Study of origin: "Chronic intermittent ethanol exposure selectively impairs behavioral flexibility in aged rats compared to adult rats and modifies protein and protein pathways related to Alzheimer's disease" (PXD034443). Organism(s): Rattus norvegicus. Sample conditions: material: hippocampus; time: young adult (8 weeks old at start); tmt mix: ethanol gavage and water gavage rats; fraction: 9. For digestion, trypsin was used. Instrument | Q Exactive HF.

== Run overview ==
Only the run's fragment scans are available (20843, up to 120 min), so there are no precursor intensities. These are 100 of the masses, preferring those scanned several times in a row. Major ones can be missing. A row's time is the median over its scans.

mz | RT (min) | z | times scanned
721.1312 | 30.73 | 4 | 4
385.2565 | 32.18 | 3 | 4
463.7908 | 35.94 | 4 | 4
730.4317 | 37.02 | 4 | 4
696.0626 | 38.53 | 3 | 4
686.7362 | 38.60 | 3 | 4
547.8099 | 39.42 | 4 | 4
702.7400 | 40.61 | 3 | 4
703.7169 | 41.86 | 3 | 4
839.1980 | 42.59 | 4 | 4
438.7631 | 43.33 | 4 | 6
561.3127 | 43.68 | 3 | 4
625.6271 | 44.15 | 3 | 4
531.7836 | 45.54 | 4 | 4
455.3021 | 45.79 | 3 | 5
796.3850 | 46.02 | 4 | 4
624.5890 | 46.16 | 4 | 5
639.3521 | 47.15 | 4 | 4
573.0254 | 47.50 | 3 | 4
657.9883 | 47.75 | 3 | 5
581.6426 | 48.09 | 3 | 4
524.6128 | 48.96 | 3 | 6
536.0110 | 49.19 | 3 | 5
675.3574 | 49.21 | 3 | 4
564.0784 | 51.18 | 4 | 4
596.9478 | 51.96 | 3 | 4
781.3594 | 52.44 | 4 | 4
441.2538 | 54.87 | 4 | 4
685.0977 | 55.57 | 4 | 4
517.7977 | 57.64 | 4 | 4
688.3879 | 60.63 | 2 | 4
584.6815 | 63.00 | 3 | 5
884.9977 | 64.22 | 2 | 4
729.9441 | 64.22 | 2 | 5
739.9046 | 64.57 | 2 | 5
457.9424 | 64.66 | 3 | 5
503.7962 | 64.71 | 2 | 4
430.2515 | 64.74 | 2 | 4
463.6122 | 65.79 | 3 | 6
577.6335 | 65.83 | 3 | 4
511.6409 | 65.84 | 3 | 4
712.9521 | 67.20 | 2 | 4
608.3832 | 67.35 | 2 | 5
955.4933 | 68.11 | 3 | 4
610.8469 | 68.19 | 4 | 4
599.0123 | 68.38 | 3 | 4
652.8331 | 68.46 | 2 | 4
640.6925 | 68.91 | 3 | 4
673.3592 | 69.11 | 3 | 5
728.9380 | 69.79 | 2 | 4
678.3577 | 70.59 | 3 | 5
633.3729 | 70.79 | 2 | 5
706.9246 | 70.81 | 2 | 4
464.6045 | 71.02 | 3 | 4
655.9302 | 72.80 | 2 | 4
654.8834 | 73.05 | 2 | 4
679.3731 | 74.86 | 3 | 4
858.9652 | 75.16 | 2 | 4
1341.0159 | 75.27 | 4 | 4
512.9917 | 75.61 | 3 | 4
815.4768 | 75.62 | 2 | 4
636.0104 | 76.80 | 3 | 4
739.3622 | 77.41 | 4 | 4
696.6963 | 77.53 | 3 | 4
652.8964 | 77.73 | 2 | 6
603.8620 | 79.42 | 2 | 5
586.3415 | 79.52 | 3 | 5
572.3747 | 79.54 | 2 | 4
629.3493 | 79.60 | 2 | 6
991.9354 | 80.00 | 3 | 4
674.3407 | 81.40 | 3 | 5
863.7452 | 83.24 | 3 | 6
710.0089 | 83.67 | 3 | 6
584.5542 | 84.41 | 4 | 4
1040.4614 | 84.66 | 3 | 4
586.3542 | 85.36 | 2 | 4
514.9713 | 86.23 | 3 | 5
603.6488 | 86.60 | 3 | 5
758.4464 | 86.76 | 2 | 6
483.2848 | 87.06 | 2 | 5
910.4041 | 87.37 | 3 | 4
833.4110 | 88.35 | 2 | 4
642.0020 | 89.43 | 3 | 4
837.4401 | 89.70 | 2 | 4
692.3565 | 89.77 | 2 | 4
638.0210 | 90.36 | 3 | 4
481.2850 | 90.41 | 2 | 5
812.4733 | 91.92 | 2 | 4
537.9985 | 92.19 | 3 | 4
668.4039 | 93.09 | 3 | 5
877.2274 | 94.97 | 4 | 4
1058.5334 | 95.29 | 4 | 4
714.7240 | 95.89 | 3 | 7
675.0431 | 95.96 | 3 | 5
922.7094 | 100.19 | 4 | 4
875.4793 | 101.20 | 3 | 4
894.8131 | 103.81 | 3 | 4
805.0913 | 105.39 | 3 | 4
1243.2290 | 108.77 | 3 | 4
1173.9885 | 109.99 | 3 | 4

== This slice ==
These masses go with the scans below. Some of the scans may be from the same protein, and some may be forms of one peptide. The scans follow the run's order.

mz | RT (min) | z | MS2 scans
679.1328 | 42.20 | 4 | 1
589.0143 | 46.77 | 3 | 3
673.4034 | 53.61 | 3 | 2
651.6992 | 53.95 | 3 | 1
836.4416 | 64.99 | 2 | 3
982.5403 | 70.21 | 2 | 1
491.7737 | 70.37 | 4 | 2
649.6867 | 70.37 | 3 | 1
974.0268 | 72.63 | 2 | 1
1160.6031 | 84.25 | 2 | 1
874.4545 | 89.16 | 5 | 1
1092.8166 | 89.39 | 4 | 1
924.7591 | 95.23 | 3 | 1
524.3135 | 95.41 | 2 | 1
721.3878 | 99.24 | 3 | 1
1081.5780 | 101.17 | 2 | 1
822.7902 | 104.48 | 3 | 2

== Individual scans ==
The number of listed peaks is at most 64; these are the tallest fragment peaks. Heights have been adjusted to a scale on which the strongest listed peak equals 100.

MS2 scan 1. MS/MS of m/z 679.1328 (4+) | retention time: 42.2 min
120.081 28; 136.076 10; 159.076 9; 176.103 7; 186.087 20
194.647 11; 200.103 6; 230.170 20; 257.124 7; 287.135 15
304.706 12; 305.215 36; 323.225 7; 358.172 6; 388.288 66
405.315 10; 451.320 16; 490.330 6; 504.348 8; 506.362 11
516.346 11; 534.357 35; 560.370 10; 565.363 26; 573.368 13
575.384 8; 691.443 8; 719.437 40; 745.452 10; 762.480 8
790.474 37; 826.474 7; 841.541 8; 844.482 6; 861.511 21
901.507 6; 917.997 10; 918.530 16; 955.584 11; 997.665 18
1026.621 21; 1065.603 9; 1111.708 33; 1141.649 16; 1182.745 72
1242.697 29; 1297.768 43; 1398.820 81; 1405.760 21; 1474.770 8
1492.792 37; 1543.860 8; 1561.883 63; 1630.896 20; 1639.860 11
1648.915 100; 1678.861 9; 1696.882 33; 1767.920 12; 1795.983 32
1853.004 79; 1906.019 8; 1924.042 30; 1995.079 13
Best match: [TMTpro]-KTGQAAGFSYTDANK[TMTpro]NK[TMTpro]
P(correct): 0.75
Alternative assignments: K[TMTpro]TGQAAGFSYTDANK[TMTpro]NK[TMTpro], probability 0.25
Positional isomers that this scan does not fully resolve.
Source protein: Cytochrome c, somatic (Cycs, P62898)
What each peak is under the best match: {"y1": 451.320, "y2": 565.363, "y3": 997.665, "y4": 1111.708, "y5": 1182.745, "y6": 1297.768, "y7": 1398.820, "y8": 1561.883, "y9": 1648.915, "y10": 1795.983, "y11": 1853.004, "y12": 1924.042, "y13": 1995.079, "b2": 534.357, "b4": 719.437, "b5": 790.474, "b6": 861.511, "b7": 918.530, "b8": 1065.603, "y8-H2O": 1543.860, "y9-H2O": 1630.896, "y11-H2O 2+": 917.997, "y12-H2O": 1906.019, "b2-H2O": 516.346, "b3-H2O": 573.368, "b6-NH3": 844.482, "b7-NH3": 901.507, "a1": 405.315, "a2": 506.362, "a4": 691.443, "a5": 762.480, "int TG": 159.076, "int GQ": 186.087, "int QA": 200.103, "int GQA": 257.124, "int TGQ": 287.135, "int TGQA": 358.172, "imm F": 120.081, "imm Y": 136.076, "tag ion": 305.215}

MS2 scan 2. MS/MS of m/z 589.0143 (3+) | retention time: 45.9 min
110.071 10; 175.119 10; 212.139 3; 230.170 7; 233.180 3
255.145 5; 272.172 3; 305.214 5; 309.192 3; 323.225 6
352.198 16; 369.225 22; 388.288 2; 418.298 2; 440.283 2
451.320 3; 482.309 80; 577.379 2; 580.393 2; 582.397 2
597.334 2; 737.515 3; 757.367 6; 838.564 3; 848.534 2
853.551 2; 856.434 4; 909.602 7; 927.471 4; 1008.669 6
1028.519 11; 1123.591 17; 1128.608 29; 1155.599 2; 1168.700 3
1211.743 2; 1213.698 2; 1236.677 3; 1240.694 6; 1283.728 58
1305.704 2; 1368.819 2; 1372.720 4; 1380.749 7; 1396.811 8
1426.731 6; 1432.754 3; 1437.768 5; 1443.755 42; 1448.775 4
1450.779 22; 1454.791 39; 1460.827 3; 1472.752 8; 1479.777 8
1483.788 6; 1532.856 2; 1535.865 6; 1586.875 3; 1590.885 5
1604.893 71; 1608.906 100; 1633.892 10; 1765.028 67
Best match: [TMTpro]-K[TMTpro]TAVC[Carbamidomethyl]DIPPR
P(correct): 0.99
Alternative assignments: none in contention
Source protein: Tubulin beta-2A chain (Tubb2a, P85108) (or a close relative)
What each peak is: {"y1": 175.119, "y2": 272.172, "y3": 369.225, "y4": 482.309, "y5": 597.334, "y6": 757.367, "y7": 856.434, "y8": 927.471, "y9": 1028.519, "b1": 737.515, "b2": 838.564, "b3": 909.602, "b4": 1008.669, "b5": 1168.700, "b6": 1283.728, "b7": 1396.811, "y2-NH3": 255.145, "y3-NH3": 352.198, "a7": 1368.819, "precursor": 1765.028, "tag ion": 305.214}

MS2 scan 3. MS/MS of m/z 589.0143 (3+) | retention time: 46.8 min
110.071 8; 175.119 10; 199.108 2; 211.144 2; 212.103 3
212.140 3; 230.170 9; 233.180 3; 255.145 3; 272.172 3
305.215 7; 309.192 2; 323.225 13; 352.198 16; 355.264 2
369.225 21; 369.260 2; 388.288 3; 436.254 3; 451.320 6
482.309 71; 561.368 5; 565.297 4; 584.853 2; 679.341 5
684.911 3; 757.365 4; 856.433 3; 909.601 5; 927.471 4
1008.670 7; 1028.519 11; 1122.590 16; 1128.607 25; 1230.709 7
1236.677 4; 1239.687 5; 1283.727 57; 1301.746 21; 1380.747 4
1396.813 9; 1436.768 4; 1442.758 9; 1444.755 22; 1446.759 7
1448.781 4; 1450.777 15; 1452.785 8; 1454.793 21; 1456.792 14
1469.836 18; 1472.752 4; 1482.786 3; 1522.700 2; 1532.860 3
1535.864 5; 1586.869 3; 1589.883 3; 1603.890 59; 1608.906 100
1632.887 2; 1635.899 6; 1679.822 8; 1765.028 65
Same precursor as scan 2. The peaks in common include that scan's y1, y2, y3, y4, y6, y7, y8 and y9.
Best match: [TMTpro]-K[TMTpro]TAVC[Carbamidomethyl]DIPPR
P(correct): 0.99
Alternative assignments: none in contention
Source protein: Tubulin beta-2A chain (Tubb2a, P85108) (or a close relative)
What each peak is: {"y1": 175.119, "y2": 272.172, "y3": 369.225, "y4": 482.309, "y6": 757.365, "y7": 856.433, "y8": 927.471, "y9": 1028.519, "b1 2+": 369.260, "b3": 909.601, "b4": 1008.670, "b5 2+": 584.853, "b6": 1283.727, "b7": 1396.813, "y2-NH3": 255.145, "y3-NH3": 352.198, "precursor": 1765.028, "tag ion": 305.215}

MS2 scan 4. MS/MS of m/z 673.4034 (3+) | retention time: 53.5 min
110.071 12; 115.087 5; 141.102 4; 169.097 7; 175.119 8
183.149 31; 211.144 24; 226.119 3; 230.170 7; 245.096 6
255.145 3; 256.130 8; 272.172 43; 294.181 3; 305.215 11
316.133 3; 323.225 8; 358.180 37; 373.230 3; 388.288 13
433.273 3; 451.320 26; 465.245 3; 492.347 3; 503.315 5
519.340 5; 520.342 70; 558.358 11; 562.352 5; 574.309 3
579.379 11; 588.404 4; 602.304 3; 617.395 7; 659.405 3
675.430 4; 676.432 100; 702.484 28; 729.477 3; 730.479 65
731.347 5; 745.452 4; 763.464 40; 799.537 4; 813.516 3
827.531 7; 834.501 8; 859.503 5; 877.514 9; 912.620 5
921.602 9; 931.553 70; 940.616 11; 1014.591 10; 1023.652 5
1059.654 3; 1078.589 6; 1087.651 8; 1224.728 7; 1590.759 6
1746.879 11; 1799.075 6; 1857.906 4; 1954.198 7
Best match: SK[TMTpro]PIPIM[Oxidation]PASPQK[TMTpro]
P(correct): 0.99
Alternative assignments: none in contention
Source protein: Dynamin-1-like protein (Dnm1l, O35303)
What each peak is: {"y1": 451.320, "y2": 579.379, "y3": 676.432, "y4": 763.464, "y5": 834.501, "y6": 931.553, "y7": 1078.589, "b2": 520.342, "b3": 617.395, "b4": 730.479, "b5": 827.531, "b6": 940.616, "b7": 1087.651, "y2-NH3": 562.352, "y3-NH3": 659.405, "y4-H2O": 745.452, "y4-H2O 2+": 373.230, "y7-CH4SO": 1014.591, "y9-CH4SO": 1224.728, "b2-NH3": 503.315, "b7-CH4SO": 1023.652, "a2": 492.347, "a4": 702.484, "a5": 799.537, "a6": 912.620, "a7": 1059.654, "int PA-CO": 141.102, "int PA": 169.097, "int PI-CO": 183.149, "int PI": 211.144, "int PQ": 226.119, "int M[Oxidation]P": 245.096, "int PAS": 256.130, "int M[Oxidation]PA": 316.133, "int PIM[Oxidation]": 358.180, "tag ion": 305.215}

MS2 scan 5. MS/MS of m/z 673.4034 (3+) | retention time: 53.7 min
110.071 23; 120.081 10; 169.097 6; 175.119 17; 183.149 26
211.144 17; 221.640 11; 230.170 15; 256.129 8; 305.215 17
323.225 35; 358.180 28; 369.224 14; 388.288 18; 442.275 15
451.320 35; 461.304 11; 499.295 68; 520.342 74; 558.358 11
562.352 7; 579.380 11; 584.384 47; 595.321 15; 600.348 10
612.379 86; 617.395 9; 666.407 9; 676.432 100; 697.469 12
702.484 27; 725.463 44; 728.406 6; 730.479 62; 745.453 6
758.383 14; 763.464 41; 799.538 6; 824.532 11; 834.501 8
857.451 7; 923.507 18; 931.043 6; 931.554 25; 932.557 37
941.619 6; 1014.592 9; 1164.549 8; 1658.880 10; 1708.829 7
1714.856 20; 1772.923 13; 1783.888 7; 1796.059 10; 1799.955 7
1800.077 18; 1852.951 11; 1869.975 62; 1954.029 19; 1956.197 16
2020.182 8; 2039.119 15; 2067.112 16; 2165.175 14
Same precursor as scan 4 and at about the same time. The peaks in common include that scan's b3, b4, y1, y2, y3, y4, y5 and y6.
Best match: SK[TMTpro]PIPIM[Oxidation]PASPQK[TMTpro]
P(correct): 0.90
Alternative assignments: SK[TMTpro]PIP[Oxidation]IMPASPQK[TMTpro], probability 0.10
Positional isomers that this scan does not fully resolve.
Source protein: Dynamin-1-like protein (Dnm1l, O35303)
What each peak is under the best match: {"y1": 451.320, "y2": 579.380, "y3": 676.432, "y4": 763.464, "y5": 834.501, "y6": 931.554, "b2": 520.342, "b3": 617.395, "b4": 730.479, "y2-NH3": 562.352, "y4-H2O": 745.453, "y7-CH4SO": 1014.592, "a4": 702.484, "int PAS": 256.129, "int PIM[Oxidation]": 358.180, "tag ion": 305.215}

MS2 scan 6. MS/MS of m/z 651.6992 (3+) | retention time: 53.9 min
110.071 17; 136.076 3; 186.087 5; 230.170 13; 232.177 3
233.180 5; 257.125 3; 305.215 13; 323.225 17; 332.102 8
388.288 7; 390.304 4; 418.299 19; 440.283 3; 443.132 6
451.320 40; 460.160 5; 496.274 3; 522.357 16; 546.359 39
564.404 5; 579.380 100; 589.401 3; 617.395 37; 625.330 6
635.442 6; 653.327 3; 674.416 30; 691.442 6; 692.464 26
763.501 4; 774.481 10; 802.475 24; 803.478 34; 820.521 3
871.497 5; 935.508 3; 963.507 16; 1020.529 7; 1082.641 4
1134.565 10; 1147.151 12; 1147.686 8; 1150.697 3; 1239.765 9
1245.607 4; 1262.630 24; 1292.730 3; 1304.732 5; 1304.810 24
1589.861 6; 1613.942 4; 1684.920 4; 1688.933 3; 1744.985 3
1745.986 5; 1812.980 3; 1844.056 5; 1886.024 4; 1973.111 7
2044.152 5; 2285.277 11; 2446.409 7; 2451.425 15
Best match: [TMTpro]-IQAGQC[Carbamidomethyl]GNQIGAK[TMTpro]
P(correct): 0.50
Alternative assignments: [TMTpro]-LQAGQC[Carbamidomethyl]GNQIGAK[TMTpro], probability 0.50
The sequence fits with Ile and with Leu.
Source protein: Tubulin beta-2A chain (Tubb2a, P85108) (or a close relative)
What each peak is under the best match: {"y1": 451.320, "y2": 522.357, "y3": 579.380, "y4": 692.464, "y5": 820.521, "b1": 418.299, "b2": 546.359, "b3": 617.395, "b4": 674.416, "b5": 802.475, "a1": 390.304, "a3": 589.401, "a5": 774.481, "int GQ": 186.087, "int QAG": 257.125, "int C[Carbamidomethyl]GN": 332.102, "int QC[Carbamidomethyl]GN": 460.160, "tag ion": 305.215}

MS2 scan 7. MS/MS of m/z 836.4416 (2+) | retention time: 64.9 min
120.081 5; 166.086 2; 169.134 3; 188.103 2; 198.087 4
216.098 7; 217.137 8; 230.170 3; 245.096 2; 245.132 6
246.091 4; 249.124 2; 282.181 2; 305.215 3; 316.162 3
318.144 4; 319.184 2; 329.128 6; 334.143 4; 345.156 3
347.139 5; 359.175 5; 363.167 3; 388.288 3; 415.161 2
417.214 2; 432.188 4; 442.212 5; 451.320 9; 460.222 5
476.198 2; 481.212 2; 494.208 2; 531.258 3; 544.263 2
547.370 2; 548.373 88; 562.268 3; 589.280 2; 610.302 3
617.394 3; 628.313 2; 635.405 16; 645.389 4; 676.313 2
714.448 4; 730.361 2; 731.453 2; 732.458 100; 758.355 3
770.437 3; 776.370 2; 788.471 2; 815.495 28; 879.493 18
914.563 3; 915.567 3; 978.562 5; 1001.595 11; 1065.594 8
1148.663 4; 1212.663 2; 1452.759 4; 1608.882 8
Best match: IMNTFSVM[Oxidation]PSPK[TMTpro]
P(correct): 0.99
Alternative assignments: none in contention
Source protein: Tubulin beta-2A chain (Tubb2a, P85108) (or a close relative)
What each peak is: {"y1": 451.320, "y2": 548.373, "y3": 635.405, "y4": 732.458, "y5": 879.493, "y6": 978.562, "y7": 1065.594, "y8": 1212.663, "b2": 245.132, "b3": 359.175, "b4": 460.222, "y3-H2O": 617.394, "y4-H2O": 714.448, "y5-CH4SO": 815.495, "y6-CH4SO": 914.563, "y7-CH4SO": 1001.595, "y8-CH4SO": 1148.663, "b4-H2O": 442.212, "b5-H2O": 589.280, "b6-H2O": 676.313, "b7-NH3": 776.370, "a2": 217.137, "int NT-CO": 188.103, "int NT-H2O": 198.087, "int NT": 216.098, "int M[Oxidation]P": 245.096, "int MN": 246.091, "int TF": 249.124, "int MNT-H2O": 329.128, "int SVM[Oxidation]": 334.143, "int NTF-H2O": 345.156, "int MNT": 347.139, "int NTF": 363.167, "int FSVM[Oxidation]": 481.212, "int MNTF": 494.208, "imm F": 120.081, "tag ion": 305.215, "y6-CH4SO isotope": 915.567}

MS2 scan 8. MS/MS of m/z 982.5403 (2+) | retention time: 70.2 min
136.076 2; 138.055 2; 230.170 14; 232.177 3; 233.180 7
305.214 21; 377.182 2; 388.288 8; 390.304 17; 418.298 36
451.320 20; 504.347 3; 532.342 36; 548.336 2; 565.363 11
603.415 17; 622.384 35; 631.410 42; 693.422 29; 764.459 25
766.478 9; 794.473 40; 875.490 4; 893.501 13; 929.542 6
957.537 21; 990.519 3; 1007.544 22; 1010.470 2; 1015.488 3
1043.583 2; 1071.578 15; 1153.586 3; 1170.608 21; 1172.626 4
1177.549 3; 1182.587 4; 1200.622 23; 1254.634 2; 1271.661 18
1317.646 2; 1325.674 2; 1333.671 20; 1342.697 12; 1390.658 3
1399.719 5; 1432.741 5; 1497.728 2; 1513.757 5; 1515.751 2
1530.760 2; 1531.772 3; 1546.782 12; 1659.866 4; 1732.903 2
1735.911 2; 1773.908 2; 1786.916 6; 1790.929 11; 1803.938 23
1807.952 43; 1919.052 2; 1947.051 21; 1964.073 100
Best match: [TMTpro]-INVYYNEAAGNK[TMTpro]
P(correct): 0.99
Alternative assignments: none in contention
Source protein: Tubulin beta-2A chain (Tubb2a, P85108)
What each peak is: {"y1": 451.320, "y2": 565.363, "y3": 622.384, "y4": 693.422, "y5": 764.459, "y6": 893.501, "y7": 1007.544, "y8": 1170.608, "y9": 1333.671, "y10": 1432.741, "y11": 1546.782, "b1": 418.298, "b2": 532.342, "b3": 631.410, "b4": 794.473, "b5": 957.537, "b6": 1071.578, "b7": 1200.622, "b8": 1271.661, "b9": 1342.697, "b10": 1399.719, "b11": 1513.757, "y2-NH3": 548.336, "y6-H2O": 875.490, "y7-NH3": 990.519, "y8-NH3": 1153.586, "b8-NH3": 1254.634, "b9-NH3": 1325.674, "a1": 390.304, "a2": 504.347, "a3": 603.415, "a4": 766.478, "a5": 929.542, "a6": 1043.583, "a7": 1172.626, "precursor": 1964.073, "int NVY": 377.182, "imm Y": 136.076, "tag ion": 305.214}

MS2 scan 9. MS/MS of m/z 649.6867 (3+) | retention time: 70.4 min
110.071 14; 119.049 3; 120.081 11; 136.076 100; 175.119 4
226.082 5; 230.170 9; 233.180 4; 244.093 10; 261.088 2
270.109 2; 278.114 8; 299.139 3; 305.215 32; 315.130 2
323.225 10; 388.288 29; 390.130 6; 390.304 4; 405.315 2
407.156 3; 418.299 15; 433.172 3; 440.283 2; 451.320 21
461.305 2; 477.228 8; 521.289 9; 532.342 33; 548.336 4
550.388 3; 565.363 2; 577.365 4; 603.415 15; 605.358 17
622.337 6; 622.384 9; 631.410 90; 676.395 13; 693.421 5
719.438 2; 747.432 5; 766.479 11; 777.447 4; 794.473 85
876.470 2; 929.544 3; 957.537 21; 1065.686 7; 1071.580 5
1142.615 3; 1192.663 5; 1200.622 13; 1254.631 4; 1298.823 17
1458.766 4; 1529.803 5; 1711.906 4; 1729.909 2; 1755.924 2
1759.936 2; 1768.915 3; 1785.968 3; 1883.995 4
Best match: unknown

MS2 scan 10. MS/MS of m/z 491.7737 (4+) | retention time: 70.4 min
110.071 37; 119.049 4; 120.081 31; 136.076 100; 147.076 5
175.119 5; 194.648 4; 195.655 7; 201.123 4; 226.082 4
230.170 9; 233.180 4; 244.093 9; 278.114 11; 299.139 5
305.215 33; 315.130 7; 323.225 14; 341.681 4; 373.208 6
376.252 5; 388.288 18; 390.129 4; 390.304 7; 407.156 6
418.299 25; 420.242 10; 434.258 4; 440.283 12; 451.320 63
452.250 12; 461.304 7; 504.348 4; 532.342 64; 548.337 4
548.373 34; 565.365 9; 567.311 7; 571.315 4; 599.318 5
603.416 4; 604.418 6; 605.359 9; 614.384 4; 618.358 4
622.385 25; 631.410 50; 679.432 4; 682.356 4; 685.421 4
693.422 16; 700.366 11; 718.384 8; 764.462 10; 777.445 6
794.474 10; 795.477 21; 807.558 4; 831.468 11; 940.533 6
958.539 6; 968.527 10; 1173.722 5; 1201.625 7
The same neutral mass as scan 8, at another charge and at about the same time. The peaks in common include that scan's b2, b3, b4, y1, y2, y3, y4 and y5.
Best match: [TMTpro]-INVYYNEAAGNK[TMTpro]
P(correct): 0.99
Alternative assignments: none in contention
Source protein: Tubulin beta-2A chain (Tubb2a, P85108)
What each peak is: {"y1": 451.320, "y2": 565.365, "y3": 622.385, "y4": 693.422, "y5": 764.462, "b1": 418.299, "b2": 532.342, "b3": 631.410, "b4": 794.474, "y2-NH3": 548.337, "y3-NH3": 605.359, "b3-NH3": 614.384, "b4-NH3": 777.445, "a1": 390.304, "a2": 504.348, "a3": 603.416, "int NE-H2O": 226.082, "int NE": 244.093, "int YN": 278.114, "int NEA": 315.130, "int YNE": 407.156, "imm Y": 136.076, "tag ion": 305.215}

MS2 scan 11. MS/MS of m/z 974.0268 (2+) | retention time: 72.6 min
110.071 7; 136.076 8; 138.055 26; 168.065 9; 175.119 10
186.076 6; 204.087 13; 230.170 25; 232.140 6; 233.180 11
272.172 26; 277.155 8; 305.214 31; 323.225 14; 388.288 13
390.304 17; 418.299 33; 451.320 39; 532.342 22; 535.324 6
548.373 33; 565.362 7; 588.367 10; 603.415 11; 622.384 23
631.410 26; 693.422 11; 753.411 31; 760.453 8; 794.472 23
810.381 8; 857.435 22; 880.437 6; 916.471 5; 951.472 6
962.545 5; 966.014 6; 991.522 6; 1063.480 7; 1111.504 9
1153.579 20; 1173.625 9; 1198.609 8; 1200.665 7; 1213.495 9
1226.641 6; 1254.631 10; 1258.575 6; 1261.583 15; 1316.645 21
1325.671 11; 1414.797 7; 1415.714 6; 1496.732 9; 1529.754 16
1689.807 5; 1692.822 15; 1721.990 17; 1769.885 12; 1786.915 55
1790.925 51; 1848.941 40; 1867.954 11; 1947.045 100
Relative to scan 10, this peptide measures about 17.03 Da lighter. Recurring here: scan 10's b1, b2, b3, b4, y1, y2, y3 and y4.
Best match: [TMTpro]-INVYYN[Ammonia-loss]EAAGNK[TMTpro]
P(correct): 0.70
Alternative assignments: another sequence or form, probability 0.30
Source protein: Tubulin beta-2A chain (Tubb2a, P85108), if the peptide is right
What each peak is: {"y1": 451.320, "y2": 565.362, "y3": 622.384, "y4": 693.422, "y8": 1153.579, "y9": 1316.645, "y10": 1415.714, "y11": 1529.754, "b1": 418.299, "b2": 532.342, "b3": 631.410, "b4": 794.472, "b8": 1254.631, "b9": 1325.671, "b11": 1496.732, "a1": 390.304, "a3": 603.415, "a8": 1226.641, "precursor": 1947.045, "imm Y": 136.076, "tag ion": 305.214}

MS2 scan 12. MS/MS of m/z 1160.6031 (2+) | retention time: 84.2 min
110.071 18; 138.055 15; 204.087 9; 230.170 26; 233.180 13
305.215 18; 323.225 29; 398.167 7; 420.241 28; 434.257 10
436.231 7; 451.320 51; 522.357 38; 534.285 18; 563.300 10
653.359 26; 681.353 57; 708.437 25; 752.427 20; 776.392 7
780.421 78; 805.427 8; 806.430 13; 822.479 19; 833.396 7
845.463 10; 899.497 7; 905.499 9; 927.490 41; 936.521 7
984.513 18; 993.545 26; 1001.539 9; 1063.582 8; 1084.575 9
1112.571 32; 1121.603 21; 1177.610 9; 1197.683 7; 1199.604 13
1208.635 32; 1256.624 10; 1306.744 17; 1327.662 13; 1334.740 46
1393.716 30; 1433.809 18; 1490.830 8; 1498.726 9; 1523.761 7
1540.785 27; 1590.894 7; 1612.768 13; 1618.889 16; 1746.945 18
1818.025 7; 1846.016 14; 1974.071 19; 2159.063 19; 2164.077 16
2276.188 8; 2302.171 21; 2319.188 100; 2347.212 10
Best match: [TMTpro]-DNFVFGQSGAGNNWAK[TMTpro]
P(correct): 0.99
Alternative assignments: none in contention
Source protein: Tubulin beta-2A chain (Tubb2a, P85108) (or a close relative)
What each peak is: {"y1": 451.320, "y2": 522.357, "y3": 708.437, "y4": 822.479, "y5": 936.521, "y6": 993.545, "y8": 1121.603, "y9": 1208.635, "y11": 1393.716, "y12": 1540.785, "b1": 420.241, "b2": 534.285, "b3": 681.353, "b4": 780.421, "b5": 927.490, "b6": 984.513, "b7": 1112.571, "b8": 1199.604, "b9": 1256.624, "b10": 1327.662, "b12": 1498.726, "b13": 1612.768, "y12-NH3": 1523.761, "a3": 653.359, "a4": 752.427, "a5": 899.497, "a7": 1084.575, "tag ion": 305.215}

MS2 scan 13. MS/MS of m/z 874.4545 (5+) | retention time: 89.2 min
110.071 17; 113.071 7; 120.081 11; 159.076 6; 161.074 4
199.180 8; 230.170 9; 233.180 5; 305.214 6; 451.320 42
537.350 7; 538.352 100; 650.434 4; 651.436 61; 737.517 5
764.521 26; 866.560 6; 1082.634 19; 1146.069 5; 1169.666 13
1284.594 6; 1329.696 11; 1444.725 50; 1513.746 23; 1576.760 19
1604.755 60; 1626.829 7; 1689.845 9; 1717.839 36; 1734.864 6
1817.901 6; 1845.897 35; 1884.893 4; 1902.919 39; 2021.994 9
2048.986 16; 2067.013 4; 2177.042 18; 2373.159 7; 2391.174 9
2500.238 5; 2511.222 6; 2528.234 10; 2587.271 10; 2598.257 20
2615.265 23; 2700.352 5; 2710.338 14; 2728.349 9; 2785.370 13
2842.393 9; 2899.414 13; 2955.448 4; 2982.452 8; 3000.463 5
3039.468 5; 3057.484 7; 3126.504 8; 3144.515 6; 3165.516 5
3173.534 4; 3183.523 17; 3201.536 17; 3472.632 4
Best match: [TMTpro]-K[TMTpro]ESESC[Carbamidomethyl]DC[Carbamidomethyl]LQGFQLTHSLGGGTGSGMGTLLISK[TMTpro]
P(correct): 0.90
Alternative assignments: none in contention
Source protein: Tubulin beta-2A chain (Tubb2a, P85108) (or a close relative)
What each peak is: {"y1": 451.320, "y2": 538.352, "y3": 651.436, "y4": 764.521, "b1": 737.517, "b2": 866.560, "b4": 1082.634, "b5": 1169.666, "b6": 1329.696, "b7": 1444.725, "b8": 1604.755, "b9": 1717.839, "b10": 1845.897, "b11": 1902.919, "b14 2+": 1146.069, "b11-H2O": 1884.893, "b16-H2O": 2511.222, "b17-H2O": 2598.257, "a8": 1576.760, "a9": 1689.845, "a10": 1817.901, "int GT": 159.076, "imm H": 110.071, "imm F": 120.081, "tag ion": 305.214}

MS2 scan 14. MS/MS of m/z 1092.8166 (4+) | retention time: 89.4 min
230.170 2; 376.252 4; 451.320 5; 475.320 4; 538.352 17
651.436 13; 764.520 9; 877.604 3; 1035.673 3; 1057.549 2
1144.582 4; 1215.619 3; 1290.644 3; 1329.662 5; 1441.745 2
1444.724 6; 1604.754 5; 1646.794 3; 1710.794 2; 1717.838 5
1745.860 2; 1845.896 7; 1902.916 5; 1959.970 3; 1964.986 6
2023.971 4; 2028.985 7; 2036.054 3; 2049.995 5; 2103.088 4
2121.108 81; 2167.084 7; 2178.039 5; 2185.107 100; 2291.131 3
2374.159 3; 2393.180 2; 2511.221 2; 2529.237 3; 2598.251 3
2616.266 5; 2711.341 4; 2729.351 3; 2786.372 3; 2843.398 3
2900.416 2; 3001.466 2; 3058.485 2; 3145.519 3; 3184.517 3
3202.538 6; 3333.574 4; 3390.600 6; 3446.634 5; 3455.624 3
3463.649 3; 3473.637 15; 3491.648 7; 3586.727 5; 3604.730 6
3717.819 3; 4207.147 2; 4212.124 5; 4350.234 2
The same neutral mass as scan 13, in a different charge state and at about the same time. The peaks in common include scan 13's b8, b9, b10, b11, y1, y2, y3 and y4.
Best match: [TMTpro]-K[TMTpro]ESESC[Carbamidomethyl]DC[Carbamidomethyl]LQGFQLTHSLGGGTGSGMGTLLISK[TMTpro]
P(correct): 0.99
Alternative assignments: none in contention
Source protein: Tubulin beta-2A chain (Tubb2a, P85108) (or a close relative)
What each peak is: {"y1": 451.320, "y2": 538.352, "y3": 651.436, "y4": 764.520, "y5": 877.604, "y7": 1035.673, "b7": 1444.724, "b8": 1604.754, "b9": 1717.838, "b10": 1845.896, "b11": 1902.916, "b12": 2049.995, "b13": 2178.039, "b14": 2291.131, "b16": 2529.237, "b17": 2616.266, "b18": 2729.351, "b19": 2786.372, "b20": 2843.398, "b21": 2900.416, "b22": 3001.466, "b23": 3058.485, "b24": 3145.519, "b25": 3202.538, "b26": 3333.574, "b27": 3390.600, "b28": 3491.648, "b29": 3604.730, "b30": 3717.819, "b15-H2O": 2374.159, "b16-H2O": 2511.221, "b17-H2O": 2598.251, "b18-H2O": 2711.341, "b25-H2O": 3184.517, "b28-H2O": 3473.637, "b29-H2O": 3586.727, "a28": 3463.649}

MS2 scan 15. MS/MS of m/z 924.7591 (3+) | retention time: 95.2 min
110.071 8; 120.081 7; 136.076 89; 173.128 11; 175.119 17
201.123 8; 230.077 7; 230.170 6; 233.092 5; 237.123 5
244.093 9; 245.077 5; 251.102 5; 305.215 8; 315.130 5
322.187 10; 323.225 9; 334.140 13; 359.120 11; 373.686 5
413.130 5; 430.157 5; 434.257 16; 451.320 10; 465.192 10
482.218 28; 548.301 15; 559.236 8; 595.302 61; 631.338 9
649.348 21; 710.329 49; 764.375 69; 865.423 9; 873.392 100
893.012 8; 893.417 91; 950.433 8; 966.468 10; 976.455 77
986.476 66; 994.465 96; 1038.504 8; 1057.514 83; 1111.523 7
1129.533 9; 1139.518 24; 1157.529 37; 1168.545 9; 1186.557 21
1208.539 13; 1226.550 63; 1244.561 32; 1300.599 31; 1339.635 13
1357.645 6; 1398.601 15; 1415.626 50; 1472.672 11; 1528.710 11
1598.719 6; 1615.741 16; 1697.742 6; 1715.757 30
Best match: [TMTpro]-ENTDETYSIDNEALYDIC[Carbamidomethyl]FR
P(correct): 0.99
Alternative assignments: none in contention
Source protein: Tubulin beta-2A chain (Tubb2a, P85108)
What each peak is: {"y1": 175.119, "y2": 322.187, "y3": 482.218, "y4": 595.302, "y5": 710.329, "y6": 873.392, "y7": 986.476, "y8": 1057.514, "y9": 1186.557, "y10": 1300.599, "y11": 1415.626, "y12": 1528.710, "y13": 1615.741, "b1": 434.257, "b2": 548.301, "b3": 649.348, "b4": 764.375, "b5": 893.417, "b6": 994.465, "b7": 1157.529, "b8": 1244.561, "b9": 1357.645, "b10": 1472.672, "b12": 1715.757, "y3-NH3": 465.192, "y9-H2O": 1168.545, "y11-NH3": 1398.601, "y13-NH3": 1598.719, "b3-H2O": 631.338, "b6-H2O": 976.455, "b7-H2O": 1139.518, "b8-H2O": 1226.550, "b9-H2O": 1339.635, "b12-H2O": 1697.742, "a5": 865.423, "a6": 966.468, "a7": 1129.533, "int SI-CO": 173.128, "int SI": 201.123, "int DN": 230.077, "int YS-H2O": 233.092, "int NE": 244.093, "int DE": 245.077, "int YS": 251.102, "int NEA": 315.130, "int DNE": 359.120, "int DNEA": 430.157, "imm F": 120.081, "imm Y": 136.076, "tag ion": 305.215}

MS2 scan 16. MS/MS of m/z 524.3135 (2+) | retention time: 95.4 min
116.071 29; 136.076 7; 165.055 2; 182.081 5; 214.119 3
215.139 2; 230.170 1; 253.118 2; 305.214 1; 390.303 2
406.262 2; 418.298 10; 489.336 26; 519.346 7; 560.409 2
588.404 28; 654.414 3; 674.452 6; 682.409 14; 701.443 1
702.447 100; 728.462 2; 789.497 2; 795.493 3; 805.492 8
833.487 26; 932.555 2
Best match: [TMTpro]-LAVNMVP
P(correct): 0.99
Alternative assignments: none in contention
Source protein: Tubulin beta-2A chain (Tubb2a, P85108) (or a close relative)
What each peak is: {"y1": 116.071, "y2": 215.139, "b1": 418.298, "b2": 489.336, "b3": 588.404, "b4": 702.447, "b5": 833.487, "b6": 932.555, "a1": 390.303, "a3": 560.409, "a4": 674.452, "a5": 805.492, "int VN": 214.119, "tag ion": 305.214}

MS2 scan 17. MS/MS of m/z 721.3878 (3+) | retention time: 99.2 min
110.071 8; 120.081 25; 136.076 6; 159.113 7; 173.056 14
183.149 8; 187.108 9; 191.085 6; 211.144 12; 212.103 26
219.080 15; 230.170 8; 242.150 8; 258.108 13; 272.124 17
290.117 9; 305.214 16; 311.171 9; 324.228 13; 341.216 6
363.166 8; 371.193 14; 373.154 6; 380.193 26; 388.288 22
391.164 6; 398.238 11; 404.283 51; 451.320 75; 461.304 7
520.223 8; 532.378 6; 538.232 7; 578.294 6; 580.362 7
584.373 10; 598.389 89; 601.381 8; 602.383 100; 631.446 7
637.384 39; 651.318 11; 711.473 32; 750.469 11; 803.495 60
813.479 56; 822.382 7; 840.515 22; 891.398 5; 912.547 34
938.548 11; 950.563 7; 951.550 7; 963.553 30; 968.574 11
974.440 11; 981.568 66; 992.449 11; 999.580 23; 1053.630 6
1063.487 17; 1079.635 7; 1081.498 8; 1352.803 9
Best match: MSATFIGNSTAIQELFK[TMTpro]
P(correct): 0.99
Alternative assignments: none in contention
Source protein: Tubulin beta-2A chain (Tubb2a, P85108) (or a close relative)
What each peak is: {"y1": 451.320, "y2": 598.389, "y3": 711.473, "y4": 840.515, "y5": 968.574, "b2": 219.080, "b3": 290.117, "b4": 391.164, "b5": 538.232, "b6": 651.318, "b8": 822.382, "b11": 1081.498, "y5-H2O": 950.563, "y5-NH3": 951.550, "b4-H2O": 373.154, "b5-H2O": 520.223, "b9-H2O": 891.398, "b10-H2O": 992.449, "b11-H2O": 1063.487, "a2": 191.085, "int IQE": 371.193, "imm F": 120.081, "tag ion": 305.214}

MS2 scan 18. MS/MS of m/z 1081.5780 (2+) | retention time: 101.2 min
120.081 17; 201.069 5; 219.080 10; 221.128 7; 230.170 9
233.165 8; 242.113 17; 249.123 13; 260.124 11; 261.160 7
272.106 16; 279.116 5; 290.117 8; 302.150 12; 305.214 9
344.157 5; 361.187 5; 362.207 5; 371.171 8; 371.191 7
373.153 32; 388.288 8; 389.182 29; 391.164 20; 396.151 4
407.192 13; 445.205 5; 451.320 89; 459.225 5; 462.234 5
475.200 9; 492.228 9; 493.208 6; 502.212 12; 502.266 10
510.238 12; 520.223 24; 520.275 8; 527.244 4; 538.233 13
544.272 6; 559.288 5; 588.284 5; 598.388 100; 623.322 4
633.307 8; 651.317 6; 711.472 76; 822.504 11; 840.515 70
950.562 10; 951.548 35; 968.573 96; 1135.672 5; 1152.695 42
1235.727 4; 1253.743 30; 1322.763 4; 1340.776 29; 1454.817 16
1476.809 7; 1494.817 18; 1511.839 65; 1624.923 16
The same neutral mass as scan 17, at another charge, but 2 min later. The peaks in common include that scan's b4, b5, b6, y1, y2, y3, y4 and y5.
Best match: MSATFIGNSTAIQELFK[TMTpro]
P(correct): 0.99
Alternative assignments: none in contention
Source protein: Tubulin beta-2A chain (Tubb2a, P85108) (or a close relative)
What each peak is: {"y1": 451.320, "y2": 598.388, "y3": 711.472, "y4": 840.515, "y5": 968.573, "y7": 1152.695, "y8": 1253.743, "y9": 1340.776, "y10": 1454.817, "y11": 1511.839, "y12": 1624.923, "b2": 219.080, "b3": 290.117, "b4": 391.164, "b5": 538.233, "b6": 651.317, "y4-H2O": 822.504, "y5-H2O": 950.562, "y5-NH3": 951.548, "y7-NH3": 1135.672, "y8-H2O": 1235.727, "y9-H2O": 1322.763, "y11-NH3": 1494.817, "b2-H2O": 201.069, "b3-H2O": 272.106, "b4-H2O": 373.153, "b5-H2O": 520.223, "b6-H2O": 633.307, "a5": 510.238, "a6": 623.322, "int TF-CO": 221.128, "int FI-CO": 233.165, "int SAT-H2O": 242.113, "int TF": 249.123, "int SAT": 260.124, "int FI": 261.160, "int TFI": 362.207, "int IQE": 371.191, "int SATF": 407.192, "imm F": 120.081, "tag ion": 305.214}

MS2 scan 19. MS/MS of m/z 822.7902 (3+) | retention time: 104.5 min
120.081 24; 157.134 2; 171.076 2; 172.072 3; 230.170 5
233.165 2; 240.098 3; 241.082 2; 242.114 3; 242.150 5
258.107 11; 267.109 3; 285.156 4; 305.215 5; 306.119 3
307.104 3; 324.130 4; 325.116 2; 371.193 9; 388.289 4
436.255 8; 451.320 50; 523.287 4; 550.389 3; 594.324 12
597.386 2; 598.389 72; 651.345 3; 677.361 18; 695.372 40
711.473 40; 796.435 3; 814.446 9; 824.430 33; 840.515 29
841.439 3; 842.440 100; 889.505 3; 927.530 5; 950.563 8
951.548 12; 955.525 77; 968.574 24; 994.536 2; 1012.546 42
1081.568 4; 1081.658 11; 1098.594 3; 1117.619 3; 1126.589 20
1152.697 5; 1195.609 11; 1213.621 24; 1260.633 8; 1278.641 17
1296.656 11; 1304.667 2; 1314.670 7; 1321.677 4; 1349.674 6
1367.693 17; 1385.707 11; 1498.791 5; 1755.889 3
Relative to scan 17, the neutral mass is about 304.21 Da heavier. Shared peaks include that scan's y1, y2, y3, y4 and y5. Shifted by that mass: scan 17's b2 to 523.287, b3 to 594.324, b4 to 695.372, b5 to 842.440, b6 to 955.525.
Best match: [TMTpro]-MSATFIGNSTAIQELFK[TMTpro]
P(correct): 0.95
Alternative assignments: none in contention
Source protein: Tubulin beta-2A chain (Tubb2a, P85108) (or a close relative)
What each peak is: {"y1": 451.320, "y2": 598.389, "y3": 711.473, "y4": 840.515, "y5": 968.574, "y6": 1081.658, "y7": 1152.697, "b1": 436.255, "b2": 523.287, "b3": 594.324, "b4": 695.372, "b5": 842.440, "b6": 955.525, "b7": 1012.546, "b8": 1126.589, "b9": 1213.621, "b10": 1314.670, "b11": 1385.707, "b12": 1498.791, "b14": 1755.889, "y5-H2O": 950.563, "y5-NH3": 951.548, "b4-H2O": 677.361, "b5-H2O": 824.430, "b7-H2O": 994.536, "b9-H2O": 1195.609, "b10-H2O": 1296.656, "b11-H2O": 1367.693, "a5": 814.446, "a6": 927.530, "a8": 1098.594, "int GN": 172.072, "int QE-H2O": 240.098, "int IQ": 242.150, "int QE": 258.107, "int IGN": 285.156, "int IQE": 371.193, "imm F": 120.081, "tag ion": 305.215}

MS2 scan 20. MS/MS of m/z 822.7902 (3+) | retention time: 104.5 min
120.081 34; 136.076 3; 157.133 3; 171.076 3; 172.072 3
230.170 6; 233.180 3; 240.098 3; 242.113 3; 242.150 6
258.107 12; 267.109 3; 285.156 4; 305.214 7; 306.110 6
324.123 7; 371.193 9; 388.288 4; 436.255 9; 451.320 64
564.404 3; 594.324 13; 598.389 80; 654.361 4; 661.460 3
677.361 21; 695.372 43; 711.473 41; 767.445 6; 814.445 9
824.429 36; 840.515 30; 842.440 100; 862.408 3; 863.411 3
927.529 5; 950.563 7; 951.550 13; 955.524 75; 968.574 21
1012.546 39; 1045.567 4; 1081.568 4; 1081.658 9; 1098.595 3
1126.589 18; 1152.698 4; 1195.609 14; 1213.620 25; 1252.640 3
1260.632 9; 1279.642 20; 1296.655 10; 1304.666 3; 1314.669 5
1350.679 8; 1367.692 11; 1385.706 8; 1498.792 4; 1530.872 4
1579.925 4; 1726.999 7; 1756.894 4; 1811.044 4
Best match: [TMTpro]-MASTFIGNSTAIQELFK[TMTpro]
P(correct): 0.85
Alternative assignments: another sequence or form, probability 0.15
What each peak is: {"y1": 451.320, "y2": 598.389, "y3": 711.473, "y4": 840.515, "y5": 968.574, "y6": 1081.658, "y7": 1152.698, "b1": 436.255, "b3": 594.324, "b4": 695.372, "b5": 842.440, "b6": 955.524, "b7": 1012.546, "b8": 1126.589, "b9": 1213.620, "b10": 1314.669, "b11": 1385.706, "b12": 1498.792, "y5-H2O": 950.563, "y5-NH3": 951.550, "b4-H2O": 677.361, "b5-H2O": 824.429, "b9-H2O": 1195.609, "b10-H2O": 1296.655, "b11-H2O": 1367.692, "a5": 814.445, "a6": 927.529, "a8": 1098.595, "int GN": 172.072, "int QE-H2O": 240.098, "int IQ": 242.150, "int QE": 258.107, "int IGN": 285.156, "int IQE": 371.193, "imm F": 120.081, "tag ion": 305.214}

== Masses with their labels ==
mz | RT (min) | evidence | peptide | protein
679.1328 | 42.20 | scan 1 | [TMTpro]-KTGQAAGFSYTDANK[TMTpro]NK[TMTpro] (site uncertain) | Cycs
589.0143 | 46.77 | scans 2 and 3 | [TMTpro]-K[TMTpro]TAVC[Carbamidomethyl]DIPPR | Tubb2a (or a close relative)
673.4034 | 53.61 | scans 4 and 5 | SK[TMTpro]PIPIM[Oxidation]PASPQK[TMTpro] | Dnm1l
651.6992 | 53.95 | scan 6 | [TMTpro]-IQAGQC[Carbamidomethyl]GNQIGAK[TMTpro] (I or L uncertain) | Tubb2a (or a close relative)
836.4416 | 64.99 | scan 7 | IMNTFSVM[Oxidation]PSPK[TMTpro] | Tubb2a (or a close relative)
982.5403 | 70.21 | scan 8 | [TMTpro]-INVYYNEAAGNK[TMTpro] | Tubb2a
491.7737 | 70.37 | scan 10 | [TMTpro]-INVYYNEAAGNK[TMTpro] | Tubb2a
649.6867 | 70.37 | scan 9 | unassigned | -
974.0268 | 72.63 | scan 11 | [TMTpro]-INVYYN[Ammonia-loss]EAAGNK[TMTpro] (uncertain) | Tubb2a, if the peptide is right
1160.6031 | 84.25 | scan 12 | [TMTpro]-DNFVFGQSGAGNNWAK[TMTpro] | Tubb2a (or a close relative)
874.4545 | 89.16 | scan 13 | [TMTpro]-K[TMTpro]ESESC[Carbamidomethyl]DC[Carbamidomethyl]LQGFQLTHSLGGGTGSGMGTLLISK[TMTpro] | Tubb2a (or a close relative)
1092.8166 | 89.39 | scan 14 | [TMTpro]-K[TMTpro]ESESC[Carbamidomethyl]DC[Carbamidomethyl]LQGFQLTHSLGGGTGSGMGTLLISK[TMTpro] | Tubb2a (or a close relative)
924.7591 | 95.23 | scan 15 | [TMTpro]-ENTDETYSIDNEALYDIC[Carbamidomethyl]FR | Tubb2a
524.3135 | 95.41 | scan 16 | [TMTpro]-LAVNMVP | Tubb2a (or a close relative)
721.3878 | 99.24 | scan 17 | MSATFIGNSTAIQELFK[TMTpro] | Tubb2a (or a close relative)
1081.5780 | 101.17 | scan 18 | MSATFIGNSTAIQELFK[TMTpro] | Tubb2a (or a close relative)
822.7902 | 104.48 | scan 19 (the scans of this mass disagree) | [TMTpro]-MSATFIGNSTAIQELFK[TMTpro] | Tubb2a (or a close relative)

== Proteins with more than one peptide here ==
- Scans 2, 3, 6, 7, 8, 10, 12, 13, 14, 15, 16, 17, 18 and 19: 9 peptides of Tubulin beta-2A chain (Tubb2a, P85108). These scans cover residues 7-19, 47-58, 88-103, 122-154, 163-174, 194-213, 253-259, 350-359 and 363-379 of its 445 residues. 7 of the peptides could also come from a close relative. Scan 11 may belong here too.